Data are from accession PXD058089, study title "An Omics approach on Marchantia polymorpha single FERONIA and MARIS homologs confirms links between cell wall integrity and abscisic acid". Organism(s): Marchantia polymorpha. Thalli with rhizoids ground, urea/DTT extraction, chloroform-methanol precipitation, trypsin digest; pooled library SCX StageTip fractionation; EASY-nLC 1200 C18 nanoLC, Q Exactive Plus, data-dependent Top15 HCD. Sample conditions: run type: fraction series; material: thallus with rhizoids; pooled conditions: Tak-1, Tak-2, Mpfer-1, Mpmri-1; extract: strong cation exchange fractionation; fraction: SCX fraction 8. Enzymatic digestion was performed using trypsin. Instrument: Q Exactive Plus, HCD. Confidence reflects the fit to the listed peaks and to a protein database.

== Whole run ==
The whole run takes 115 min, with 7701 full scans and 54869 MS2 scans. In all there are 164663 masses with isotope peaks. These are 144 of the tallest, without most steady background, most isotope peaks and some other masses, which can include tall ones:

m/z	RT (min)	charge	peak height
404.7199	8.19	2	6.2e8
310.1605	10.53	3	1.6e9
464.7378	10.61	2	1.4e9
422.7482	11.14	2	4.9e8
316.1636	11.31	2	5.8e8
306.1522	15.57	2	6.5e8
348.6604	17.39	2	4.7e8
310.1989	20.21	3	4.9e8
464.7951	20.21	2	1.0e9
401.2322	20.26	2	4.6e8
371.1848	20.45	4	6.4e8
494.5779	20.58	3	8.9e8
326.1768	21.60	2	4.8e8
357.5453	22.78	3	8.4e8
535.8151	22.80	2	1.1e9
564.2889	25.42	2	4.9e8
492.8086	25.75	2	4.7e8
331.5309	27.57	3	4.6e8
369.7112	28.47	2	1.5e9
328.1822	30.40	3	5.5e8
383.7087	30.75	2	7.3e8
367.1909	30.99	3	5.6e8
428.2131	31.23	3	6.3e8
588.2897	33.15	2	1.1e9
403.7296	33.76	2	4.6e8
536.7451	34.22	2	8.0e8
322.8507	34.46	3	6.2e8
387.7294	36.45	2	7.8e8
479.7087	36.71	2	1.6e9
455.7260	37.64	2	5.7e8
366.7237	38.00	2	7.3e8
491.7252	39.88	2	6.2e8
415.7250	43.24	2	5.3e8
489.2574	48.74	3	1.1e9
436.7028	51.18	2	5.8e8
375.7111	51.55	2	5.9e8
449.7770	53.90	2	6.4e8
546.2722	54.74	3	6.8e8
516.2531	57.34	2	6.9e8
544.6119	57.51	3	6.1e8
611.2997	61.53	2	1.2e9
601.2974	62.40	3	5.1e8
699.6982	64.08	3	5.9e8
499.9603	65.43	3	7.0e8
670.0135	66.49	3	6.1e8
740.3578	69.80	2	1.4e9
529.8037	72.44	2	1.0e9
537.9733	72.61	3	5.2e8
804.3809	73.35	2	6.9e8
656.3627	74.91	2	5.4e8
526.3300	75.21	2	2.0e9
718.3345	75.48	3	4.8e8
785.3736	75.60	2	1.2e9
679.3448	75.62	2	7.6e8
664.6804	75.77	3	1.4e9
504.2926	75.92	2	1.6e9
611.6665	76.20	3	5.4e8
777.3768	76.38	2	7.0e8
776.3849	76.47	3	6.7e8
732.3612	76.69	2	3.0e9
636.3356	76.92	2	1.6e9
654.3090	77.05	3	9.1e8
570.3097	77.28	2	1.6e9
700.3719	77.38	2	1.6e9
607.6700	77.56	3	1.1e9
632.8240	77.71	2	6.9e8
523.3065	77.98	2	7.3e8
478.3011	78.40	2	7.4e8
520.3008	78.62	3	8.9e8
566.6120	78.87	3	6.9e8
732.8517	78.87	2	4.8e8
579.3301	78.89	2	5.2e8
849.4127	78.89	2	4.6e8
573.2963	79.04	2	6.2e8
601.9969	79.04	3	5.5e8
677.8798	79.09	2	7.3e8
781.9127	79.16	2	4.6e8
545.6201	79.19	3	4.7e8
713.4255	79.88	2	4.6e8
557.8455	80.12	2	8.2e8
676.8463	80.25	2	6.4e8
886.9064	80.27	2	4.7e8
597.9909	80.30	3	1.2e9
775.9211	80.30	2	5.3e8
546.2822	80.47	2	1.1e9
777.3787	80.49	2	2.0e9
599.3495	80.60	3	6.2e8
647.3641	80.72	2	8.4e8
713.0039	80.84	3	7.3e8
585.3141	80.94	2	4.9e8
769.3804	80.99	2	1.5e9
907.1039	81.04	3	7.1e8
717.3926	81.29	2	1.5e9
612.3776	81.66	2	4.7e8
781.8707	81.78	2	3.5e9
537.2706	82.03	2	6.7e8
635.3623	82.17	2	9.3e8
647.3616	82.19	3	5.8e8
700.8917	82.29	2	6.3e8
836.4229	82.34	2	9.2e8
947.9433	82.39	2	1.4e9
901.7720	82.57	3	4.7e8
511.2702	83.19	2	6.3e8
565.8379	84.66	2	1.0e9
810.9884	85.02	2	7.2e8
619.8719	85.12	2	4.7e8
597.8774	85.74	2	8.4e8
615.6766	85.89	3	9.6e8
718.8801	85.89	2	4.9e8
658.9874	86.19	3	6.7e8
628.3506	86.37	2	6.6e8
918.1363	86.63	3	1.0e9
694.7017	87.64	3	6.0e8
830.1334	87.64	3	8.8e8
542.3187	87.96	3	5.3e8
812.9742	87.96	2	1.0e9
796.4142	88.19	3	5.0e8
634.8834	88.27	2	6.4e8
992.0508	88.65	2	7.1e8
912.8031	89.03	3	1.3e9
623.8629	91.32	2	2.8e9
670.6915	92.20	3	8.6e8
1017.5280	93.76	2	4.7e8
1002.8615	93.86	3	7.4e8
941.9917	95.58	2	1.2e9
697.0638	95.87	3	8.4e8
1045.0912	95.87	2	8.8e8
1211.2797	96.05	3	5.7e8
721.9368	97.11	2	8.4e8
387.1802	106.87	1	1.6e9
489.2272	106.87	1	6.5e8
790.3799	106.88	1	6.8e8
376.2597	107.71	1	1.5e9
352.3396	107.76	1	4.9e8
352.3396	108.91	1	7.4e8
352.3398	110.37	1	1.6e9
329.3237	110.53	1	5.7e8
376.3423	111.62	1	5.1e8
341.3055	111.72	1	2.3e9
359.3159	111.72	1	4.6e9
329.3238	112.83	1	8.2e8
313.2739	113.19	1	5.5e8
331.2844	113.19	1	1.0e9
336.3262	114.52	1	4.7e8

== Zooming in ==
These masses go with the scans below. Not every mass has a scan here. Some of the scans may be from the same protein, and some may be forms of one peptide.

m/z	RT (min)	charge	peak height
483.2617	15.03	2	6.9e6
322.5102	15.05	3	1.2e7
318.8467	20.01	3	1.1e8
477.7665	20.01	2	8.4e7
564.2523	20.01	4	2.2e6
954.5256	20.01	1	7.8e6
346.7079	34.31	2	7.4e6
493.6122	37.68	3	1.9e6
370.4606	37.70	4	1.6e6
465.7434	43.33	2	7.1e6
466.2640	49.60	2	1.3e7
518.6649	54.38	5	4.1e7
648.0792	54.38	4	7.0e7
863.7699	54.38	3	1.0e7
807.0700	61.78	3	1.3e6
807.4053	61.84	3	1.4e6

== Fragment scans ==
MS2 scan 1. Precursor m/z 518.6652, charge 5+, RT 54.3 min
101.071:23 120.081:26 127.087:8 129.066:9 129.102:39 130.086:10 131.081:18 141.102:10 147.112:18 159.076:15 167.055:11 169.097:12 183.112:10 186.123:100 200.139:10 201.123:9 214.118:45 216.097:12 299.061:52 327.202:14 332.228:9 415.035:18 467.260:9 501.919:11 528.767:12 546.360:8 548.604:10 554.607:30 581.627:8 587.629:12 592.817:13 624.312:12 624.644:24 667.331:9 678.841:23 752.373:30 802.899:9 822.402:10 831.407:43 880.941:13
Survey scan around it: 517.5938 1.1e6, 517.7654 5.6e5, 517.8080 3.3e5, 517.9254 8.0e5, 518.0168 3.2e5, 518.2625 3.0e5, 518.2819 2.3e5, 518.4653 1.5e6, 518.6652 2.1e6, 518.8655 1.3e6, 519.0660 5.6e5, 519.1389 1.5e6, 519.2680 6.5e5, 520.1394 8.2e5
Assigned peaks: y(1) at 147.112 | y(3) at 332.228 | y(5) at 546.360 | y(9)++ at 528.767 | y(10)++ at 592.817 | y(12)++ at 678.841 | y(13)++ at 752.373 | y(13)+++ at 501.919 | y(14)++ at 802.899 | y(15)++ at 831.407 | y(15)+++ at 554.607 | y(16)++ at 880.941 | y(16)+++ at 587.629 | b(2) at 214.118 | b(3) at 327.202 | y(1)-H2O at 129.102 | y(1)-NH3 at 130.086 | y(15)-H2O++ at 822.402 | b(5)-H2O at 467.260 | a(2) at 186.123 | SA-CO internal at 131.081 | SA internal at 159.076 | IS-H2O internal at 183.112 | IS internal at 201.123 | SQ internal at 216.097 | imm(Q) at 101.071 | imm(F) at 120.081
Top candidate: NVISASQQVGTFGDKHEEDTLGKK at M+1
Assignment confidence: secure, 98%

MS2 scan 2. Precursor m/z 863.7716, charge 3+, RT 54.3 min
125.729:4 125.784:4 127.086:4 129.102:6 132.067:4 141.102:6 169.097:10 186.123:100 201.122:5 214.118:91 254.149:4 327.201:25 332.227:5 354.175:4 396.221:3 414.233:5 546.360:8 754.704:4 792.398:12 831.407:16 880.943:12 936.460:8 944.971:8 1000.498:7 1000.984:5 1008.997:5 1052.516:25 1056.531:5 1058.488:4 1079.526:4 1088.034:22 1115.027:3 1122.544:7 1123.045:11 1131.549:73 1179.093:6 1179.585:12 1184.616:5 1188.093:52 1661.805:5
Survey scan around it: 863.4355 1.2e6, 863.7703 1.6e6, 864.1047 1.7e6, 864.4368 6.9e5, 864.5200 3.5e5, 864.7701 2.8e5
Assigned peaks: y(3) at 332.227 | y(5) at 546.360 | y(9) at 1056.531 | y(10) at 1184.616 | y(15) at 1661.805 | y(15)++ at 831.407 | y(16)++ at 880.943 | y(17)++ at 944.971 | y(18)++ at 1008.997 | y(19)++ at 1052.516 | y(20)++ at 1088.034 | y(21)++ at 1131.549 | y(21)+++ at 754.704 | y(22)++ at 1188.093 | y(22)+++ at 792.398 | b(2) at 214.118 | b(3) at 327.201 | b(4) at 414.233 | y(1)-H2O at 129.102 | y(17)-NH3++ at 936.460 | y(20)-NH3++ at 1079.526 | y(21)-H2O++ at 1122.544 | y(21)-NH3++ at 1123.045 | y(22)-H2O++ at 1179.093 | y(22)-NH3++ at 1179.585 | b(4)-H2O at 396.221 | a(2) at 186.123 | IS internal at 201.122
Top candidate: NVISASQQVGTFGDKHEEDTLGKK at M+1
Assignment confidence: secure, 99%

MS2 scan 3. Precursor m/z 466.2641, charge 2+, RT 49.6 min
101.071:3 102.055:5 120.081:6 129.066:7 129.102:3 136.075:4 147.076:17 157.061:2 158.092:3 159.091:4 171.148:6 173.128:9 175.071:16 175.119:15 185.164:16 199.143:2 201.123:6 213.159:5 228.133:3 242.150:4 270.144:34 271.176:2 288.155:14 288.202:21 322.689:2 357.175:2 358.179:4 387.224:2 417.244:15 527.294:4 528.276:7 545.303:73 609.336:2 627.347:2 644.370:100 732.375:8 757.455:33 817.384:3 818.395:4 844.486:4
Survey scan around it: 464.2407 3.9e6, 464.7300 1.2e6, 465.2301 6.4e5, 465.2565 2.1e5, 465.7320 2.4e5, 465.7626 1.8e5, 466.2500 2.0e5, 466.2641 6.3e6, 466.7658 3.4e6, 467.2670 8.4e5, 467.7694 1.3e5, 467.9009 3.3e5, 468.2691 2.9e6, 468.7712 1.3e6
Assigned peaks: y(1) at 175.119 | y(2) at 288.202 | y(3) at 417.244 | y(4) at 545.303 | y(5) at 644.370 | y(5)++ at 322.689 | y(6) at 757.455 | y(7) at 844.486 | b(2) at 175.071 | b(3) at 288.155 | b(4) at 387.224 | y(1)-NH3 at 158.092 | y(2)-NH3 at 271.176 | y(4)-H2O at 527.294 | y(4)-NH3 at 528.276 | y(5)-NH3 at 627.347 | b(2)-H2O at 157.061 | b(3)-H2O at 270.144 | a(2) at 147.076 | SI-CO internal at 173.128 | IV-CO internal at 185.164 | SI internal at 201.123 | IV internal at 213.159 | VQ internal at 228.133 | VQE internal at 357.175 | imm(Q) at 101.071 | imm(E) at 102.055
Top candidate: SSIVQELR
Assignment confidence: secure, 99%

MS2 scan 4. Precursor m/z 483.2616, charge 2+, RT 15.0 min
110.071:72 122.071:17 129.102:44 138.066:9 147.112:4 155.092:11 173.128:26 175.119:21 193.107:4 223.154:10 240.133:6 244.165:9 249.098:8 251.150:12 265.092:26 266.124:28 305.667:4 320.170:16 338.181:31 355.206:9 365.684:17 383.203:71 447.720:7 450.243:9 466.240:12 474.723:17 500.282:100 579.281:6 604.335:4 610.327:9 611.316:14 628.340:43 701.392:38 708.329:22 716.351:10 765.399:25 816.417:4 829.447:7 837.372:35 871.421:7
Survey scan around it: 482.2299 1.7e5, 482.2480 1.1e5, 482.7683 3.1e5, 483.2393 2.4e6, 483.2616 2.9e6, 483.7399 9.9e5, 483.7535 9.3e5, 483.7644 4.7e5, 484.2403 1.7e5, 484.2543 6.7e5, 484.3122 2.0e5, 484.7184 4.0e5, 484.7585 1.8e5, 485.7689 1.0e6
Assigned peaks: y(1) at 175.119 | y(4) at 500.282 | y(5) at 628.340 | y(6) at 765.399 | y(6)++ at 383.203 | b(3) at 338.181 | b(4) at 466.240 | y(5)-H2O at 610.327 | y(5)-NH3 at 611.316 | y(5)-H2O++ at 305.667 | b(3)-H2O at 320.170 | a(2) at 173.128 | LH-CO internal at 223.154 | LH internal at 251.150 | HQ internal at 266.124 | imm(H) at 110.071
Top candidate: SLHQPVER
Assignment confidence: secure, 99%

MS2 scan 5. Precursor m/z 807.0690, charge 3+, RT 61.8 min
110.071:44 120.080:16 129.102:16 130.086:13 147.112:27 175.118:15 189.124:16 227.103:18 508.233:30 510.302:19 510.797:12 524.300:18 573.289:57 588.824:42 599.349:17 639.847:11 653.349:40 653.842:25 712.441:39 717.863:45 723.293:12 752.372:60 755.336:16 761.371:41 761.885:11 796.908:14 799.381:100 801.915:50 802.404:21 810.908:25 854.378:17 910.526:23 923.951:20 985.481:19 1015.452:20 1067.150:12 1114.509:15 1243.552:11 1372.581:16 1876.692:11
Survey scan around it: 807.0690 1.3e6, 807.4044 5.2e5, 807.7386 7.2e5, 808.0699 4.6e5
Assigned peaks: y(1) at 147.112 | y(5) at 573.289 | y(7) at 799.381 | y(9) at 985.481 | y(10) at 1114.509 | y(11) at 1243.552 | y(13)++ at 755.336 | y(15)++ at 854.378 | b(5) at 599.349 | b(6) at 712.441 | b(8) at 910.526 | b(9)++ at 524.300 | b(10)++ at 588.824 | b(11)++ at 653.349 | b(12)++ at 717.863 | b(13)++ at 761.371 | b(14)++ at 810.908 | b(16)++ at 923.951 | y(1)-H2O at 129.102 | y(1)-NH3 at 130.086 | b(13)-H2O++ at 752.372 | b(14)-H2O++ at 801.915 | b(14)-NH3++ at 802.404 | PE internal at 227.103 | PTHEEE internal at 723.293 | imm(H) at 110.071
Top candidate: SREILLPTHEEESVPEPEAEK
Assignment confidence: secure, 99%

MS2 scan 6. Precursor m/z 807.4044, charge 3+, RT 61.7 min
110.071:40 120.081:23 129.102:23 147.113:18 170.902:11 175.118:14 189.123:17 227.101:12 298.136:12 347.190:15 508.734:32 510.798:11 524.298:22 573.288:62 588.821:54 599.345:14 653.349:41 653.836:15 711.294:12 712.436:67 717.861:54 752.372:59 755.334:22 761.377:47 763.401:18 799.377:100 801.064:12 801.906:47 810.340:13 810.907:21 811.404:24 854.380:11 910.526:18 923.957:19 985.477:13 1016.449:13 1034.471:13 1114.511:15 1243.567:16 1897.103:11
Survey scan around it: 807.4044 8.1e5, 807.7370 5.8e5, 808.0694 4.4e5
Assigned peaks: y(1) at 147.113 | y(3) at 347.190 | y(5) at 573.288 | y(7) at 799.377 | y(9) at 985.477 | y(10) at 1114.511 | y(11) at 1243.567 | y(13)++ at 755.334 | y(15)++ at 854.380 | b(5) at 599.345 | b(6) at 712.436 | b(8) at 910.526 | b(9)++ at 524.298 | b(10)++ at 588.821 | b(11)++ at 653.349 | b(12)++ at 717.861 | b(13)++ at 761.377 | b(14)++ at 810.907 | b(16)++ at 923.957 | y(1)-H2O at 129.102 | b(13)-H2O++ at 752.372 | b(14)-H2O++ at 801.906 | parent-H2O+++ at 801.064 | PE internal at 227.101 | PEA internal at 298.136 | imm(H) at 110.071 | b(14)++ isotope at 811.404
Top candidate: SREILLPTHEEESVPEPEAEK at M+1
Assignment confidence: secure, 99%

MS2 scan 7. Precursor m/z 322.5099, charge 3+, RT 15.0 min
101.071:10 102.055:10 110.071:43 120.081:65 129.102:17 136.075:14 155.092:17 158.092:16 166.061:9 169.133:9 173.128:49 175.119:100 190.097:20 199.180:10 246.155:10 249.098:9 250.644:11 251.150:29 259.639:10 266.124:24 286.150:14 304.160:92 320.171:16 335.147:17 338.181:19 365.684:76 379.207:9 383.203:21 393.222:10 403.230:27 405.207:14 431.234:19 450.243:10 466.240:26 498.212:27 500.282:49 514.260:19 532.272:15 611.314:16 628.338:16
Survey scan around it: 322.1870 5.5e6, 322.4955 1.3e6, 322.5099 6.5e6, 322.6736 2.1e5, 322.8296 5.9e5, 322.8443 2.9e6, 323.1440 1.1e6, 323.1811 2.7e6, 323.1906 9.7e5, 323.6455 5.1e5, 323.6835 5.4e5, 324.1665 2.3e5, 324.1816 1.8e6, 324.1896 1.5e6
The same neutral mass as scan 4, at another charge and at about the same time. Shared peaks include scan 4's b(3), b(4), y(1), y(4), y(5) and y(6)++.
Assigned peaks: y(1) at 175.119 | y(2) at 304.160 | y(3) at 403.230 | y(4) at 500.282 | y(4)++ at 250.644 | y(5) at 628.338 | y(6)++ at 383.203 | b(3) at 338.181 | b(4) at 466.240 | y(1)-NH3 at 158.092 | y(2)-H2O at 286.150 | y(5)-NH3 at 611.314 | y(7)-NH3++ at 431.234 | b(3)-H2O at 320.171 | a(2) at 173.128 | LH internal at 251.150 | HQ internal at 266.124 | LHQ internal at 379.207 | imm(Q) at 101.071 | imm(E) at 102.055 | imm(H) at 110.071
Top candidate: SLHQPVER
Assignment confidence: secure, 99%

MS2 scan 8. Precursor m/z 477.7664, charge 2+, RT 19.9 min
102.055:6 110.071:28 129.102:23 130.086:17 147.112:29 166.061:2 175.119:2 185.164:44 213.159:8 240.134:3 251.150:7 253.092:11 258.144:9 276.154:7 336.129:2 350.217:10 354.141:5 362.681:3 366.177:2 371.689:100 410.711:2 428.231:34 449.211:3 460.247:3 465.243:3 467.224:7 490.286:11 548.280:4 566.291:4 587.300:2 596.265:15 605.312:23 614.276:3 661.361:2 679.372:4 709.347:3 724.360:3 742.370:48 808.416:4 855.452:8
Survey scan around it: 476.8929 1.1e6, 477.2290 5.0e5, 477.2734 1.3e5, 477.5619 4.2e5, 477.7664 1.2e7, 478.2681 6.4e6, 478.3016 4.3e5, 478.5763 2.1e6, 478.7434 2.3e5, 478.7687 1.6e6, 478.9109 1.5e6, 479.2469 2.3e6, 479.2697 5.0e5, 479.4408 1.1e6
Assigned peaks: y(1) at 147.112 | y(2) at 276.154 | y(4) at 490.286 | y(5) at 605.312 | y(6) at 742.370 | y(6)++ at 371.689 | y(7) at 855.452 | y(7)++ at 428.231 | b(2) at 213.159 | b(3) at 350.217 | b(4) at 465.243 | b(5) at 566.291 | b(6) at 679.372 | b(7) at 808.416 | y(1)-H2O at 129.102 | y(1)-NH3 at 130.086 | y(2)-H2O at 258.144 | y(5)-H2O at 587.300 | y(6)-H2O at 724.360 | y(6)-H2O++ at 362.681 | b(5)-H2O at 548.280 | b(6)-H2O at 661.361 | a(2) at 185.164 | LH internal at 251.150 | HD internal at 253.092 | HDT-H2O internal at 336.129 | HDT internal at 354.141 | LHD internal at 366.177 | LHDT internal at 467.224 | imm(E) at 102.055 | imm(H) at 110.071
Top candidate: VLHDTLEK
Assignment confidence: secure, 99%

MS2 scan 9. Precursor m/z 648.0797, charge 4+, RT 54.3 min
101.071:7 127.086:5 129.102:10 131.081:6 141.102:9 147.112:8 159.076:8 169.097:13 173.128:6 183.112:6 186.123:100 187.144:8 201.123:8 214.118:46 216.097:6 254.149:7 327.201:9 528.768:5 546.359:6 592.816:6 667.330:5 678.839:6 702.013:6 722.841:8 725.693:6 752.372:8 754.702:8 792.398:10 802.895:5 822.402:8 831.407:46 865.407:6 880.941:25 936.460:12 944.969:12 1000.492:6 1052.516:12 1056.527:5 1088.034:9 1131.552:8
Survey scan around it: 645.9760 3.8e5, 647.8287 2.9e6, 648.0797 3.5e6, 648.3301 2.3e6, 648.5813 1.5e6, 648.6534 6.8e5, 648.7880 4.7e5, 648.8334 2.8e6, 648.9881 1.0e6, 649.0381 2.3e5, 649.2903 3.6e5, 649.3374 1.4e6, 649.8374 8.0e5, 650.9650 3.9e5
Assigned peaks: y(1) at 147.112 | y(5) at 546.359 | y(9) at 1056.527 | y(9)++ at 528.768 | y(10)++ at 592.816 | y(12)++ at 678.839 | y(13)++ at 752.372 | y(14)++ at 802.895 | y(15)++ at 831.407 | y(16)++ at 880.941 | y(17)++ at 944.969 | y(19)++ at 1052.516 | y(19)+++ at 702.013 | y(20)++ at 1088.034 | y(20)+++ at 725.693 | y(21)++ at 1131.552 | y(21)+++ at 754.702 | y(22)+++ at 792.398 | b(2) at 214.118 | b(3) at 327.201 | y(1)-H2O at 129.102 | y(15)-H2O++ at 822.402 | y(17)-NH3++ at 936.460 | y(18)-NH3++ at 1000.492 | a(2) at 186.123 | SA-CO internal at 131.081 | SA internal at 159.076 | IS-CO internal at 173.128 | IS-H2O internal at 183.112 | IS internal at 201.123 | SQ internal at 216.097 | imm(Q) at 101.071
Top candidate: NVISASQQVGTFGDKHEEDTLGKK at M+1
Assignment confidence: secure, 99%

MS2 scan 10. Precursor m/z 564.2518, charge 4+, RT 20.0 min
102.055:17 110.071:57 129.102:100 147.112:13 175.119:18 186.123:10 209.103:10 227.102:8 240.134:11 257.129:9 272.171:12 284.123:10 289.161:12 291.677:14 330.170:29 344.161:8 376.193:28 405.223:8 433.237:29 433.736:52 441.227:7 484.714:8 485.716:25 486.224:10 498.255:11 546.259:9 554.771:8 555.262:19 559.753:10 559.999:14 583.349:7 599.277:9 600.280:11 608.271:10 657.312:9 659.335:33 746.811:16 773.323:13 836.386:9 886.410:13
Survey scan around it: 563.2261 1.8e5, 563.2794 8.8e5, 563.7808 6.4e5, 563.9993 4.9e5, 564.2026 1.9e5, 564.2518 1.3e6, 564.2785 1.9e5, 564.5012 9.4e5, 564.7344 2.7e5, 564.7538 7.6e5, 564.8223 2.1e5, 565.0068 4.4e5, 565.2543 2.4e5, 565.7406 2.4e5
Assigned peaks: y(1) at 175.119 | y(3) at 289.161 | y(4) at 376.193 | y(5)++ at 257.129 | y(6) at 600.280 | y(7)++ at 344.161 | y(10)++ at 485.716 | y(13)++ at 608.271 | b(7) at 773.323 | b(8) at 886.410 | b(11)++ at 599.277 | b(2)-H2O at 240.134 | parent-H2O++++ at 559.753 | parent-NH3++++ at 559.999 | PGE internal at 284.123 | imm(E) at 102.055 | imm(H) at 110.071
Top candidate: KEGEEAELH[Oxidation]ASSPGESSHSGGR
Assignment confidence: probable, 85%

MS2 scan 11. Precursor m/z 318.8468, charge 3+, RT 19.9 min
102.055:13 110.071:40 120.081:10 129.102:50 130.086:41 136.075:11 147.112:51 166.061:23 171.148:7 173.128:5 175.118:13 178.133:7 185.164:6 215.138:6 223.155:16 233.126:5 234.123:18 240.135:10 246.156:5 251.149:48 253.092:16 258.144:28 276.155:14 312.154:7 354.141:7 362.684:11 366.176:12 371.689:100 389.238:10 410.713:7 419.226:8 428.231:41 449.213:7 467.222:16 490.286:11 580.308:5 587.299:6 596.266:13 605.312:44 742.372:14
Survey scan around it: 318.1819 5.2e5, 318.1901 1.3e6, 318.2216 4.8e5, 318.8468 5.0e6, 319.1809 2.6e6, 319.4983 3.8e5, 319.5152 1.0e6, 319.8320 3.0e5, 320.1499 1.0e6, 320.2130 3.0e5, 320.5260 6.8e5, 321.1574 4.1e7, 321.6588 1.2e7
The same neutral mass as scan 8, at another charge and at about the same time. The peaks in common include that scan's y(1), y(2), y(4), y(5), y(6), y(6)++ and y(7)++.
Assigned peaks: y(1) at 147.112 | y(2) at 276.155 | y(3) at 389.238 | y(4) at 490.286 | y(5) at 605.312 | y(6) at 742.372 | y(6)++ at 371.689 | y(7)++ at 428.231 | b(4)++ at 233.126 | y(1)-H2O at 129.102 | y(1)-NH3 at 130.086 | y(2)-H2O at 258.144 | y(5)-H2O at 587.299 | y(6)-H2O++ at 362.684 | y(7)-H2O++ at 419.226 | a(2) at 185.164 | TL internal at 215.138 | LH-CO internal at 223.155 | LH internal at 251.149 | HD internal at 253.092 | HDT internal at 354.141 | LHD internal at 366.176 | LHDT internal at 467.222 | imm(E) at 102.055 | imm(H) at 110.071
Top candidate: VLHDTLEK
Assignment confidence: secure, 99%

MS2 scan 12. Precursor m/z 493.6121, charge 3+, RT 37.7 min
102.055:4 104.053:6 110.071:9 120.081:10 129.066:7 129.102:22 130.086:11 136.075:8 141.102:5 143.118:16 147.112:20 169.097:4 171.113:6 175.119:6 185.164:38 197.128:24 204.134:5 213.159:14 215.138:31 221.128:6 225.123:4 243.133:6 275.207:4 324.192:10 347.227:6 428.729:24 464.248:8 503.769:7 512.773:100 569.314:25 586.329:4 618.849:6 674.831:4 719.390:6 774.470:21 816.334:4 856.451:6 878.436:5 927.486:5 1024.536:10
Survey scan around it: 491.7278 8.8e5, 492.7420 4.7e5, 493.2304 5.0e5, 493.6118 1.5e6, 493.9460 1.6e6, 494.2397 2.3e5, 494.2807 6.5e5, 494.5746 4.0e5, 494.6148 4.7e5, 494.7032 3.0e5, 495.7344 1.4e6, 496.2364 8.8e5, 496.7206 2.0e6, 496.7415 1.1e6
Assigned peaks: y(1) at 147.112 | y(3) at 347.227 | y(6) at 719.390 | y(7) at 856.451 | y(7)++ at 428.729 | y(8) at 927.486 | y(8)++ at 464.248 | y(9) at 1024.536 | y(9)++ at 512.773 | y(10)++ at 569.314 | y(11)++ at 618.849 | b(2) at 243.133 | y(1)-H2O at 129.102 | y(1)-NH3 at 130.086 | y(9)-H2O++ at 503.769 | b(2)-H2O at 225.123 | b(3)-H2O at 324.192 | a(1) at 102.055 | a(2) at 215.138 | PA-CO internal at 141.102 | PA internal at 169.097 | IV-CO internal at 185.164 | IV internal at 213.159 | imm(H) at 110.071
Top candidate: EIVLPAHEKDTVK
Assignment confidence: secure, 99%

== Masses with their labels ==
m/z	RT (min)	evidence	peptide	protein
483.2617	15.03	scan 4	SLHQPVER	Uncharacterized protein (A0A176VQ56)
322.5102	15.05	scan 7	SLHQPVER	Uncharacterized protein (A0A176VQ56)
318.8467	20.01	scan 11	VLHDTLEK	Uncharacterized protein (A0A176VQ56)
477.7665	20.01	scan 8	VLHDTLEK	Uncharacterized protein (A0A176VQ56)
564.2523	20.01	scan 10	KEGEEAELH[Oxidation]ASSPGESSHSGGR	Uncharacterized protein (A0A176VQ56)
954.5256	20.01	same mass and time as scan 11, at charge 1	VLHDTLEK	Uncharacterized protein (A0A176VQ56)
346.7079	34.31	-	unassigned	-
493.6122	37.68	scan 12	EIVLPAHEKDTVK	Uncharacterized protein (A0A176VQ56)
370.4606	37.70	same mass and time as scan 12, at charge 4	EIVLPAHEKDTVK	Uncharacterized protein (A0A176VQ56)
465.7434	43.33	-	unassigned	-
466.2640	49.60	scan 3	SSIVQELR	Uncharacterized protein (A0A176VQ56)
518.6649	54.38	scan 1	NVISASQQVGTFGDKHEEDTLGKK at M+1	Uncharacterized protein (A0A176VQ56)
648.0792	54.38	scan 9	NVISASQQVGTFGDKHEEDTLGKK at M+1	Uncharacterized protein (A0A176VQ56)
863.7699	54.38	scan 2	NVISASQQVGTFGDKHEEDTLGKK at M+1	Uncharacterized protein (A0A176VQ56)
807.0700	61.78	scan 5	SREILLPTHEEESVPEPEAEK	Uncharacterized protein (A0A176VQ56)
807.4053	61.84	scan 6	SREILLPTHEEESVPEPEAEK at M+1	Uncharacterized protein (A0A176VQ56)

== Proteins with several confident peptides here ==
- Scans 1, 2, 3, 4, 5, 6, 7, 8, 9, 10, 11 and 12: 7 peptides of Uncharacterized protein (AXG93_2381s1380, A0A176VQ56). These scans cover residues 37-58, 367-390, 405-420, 1145-1165, 2682-2694 and 3286-3293 of its 4266 residues.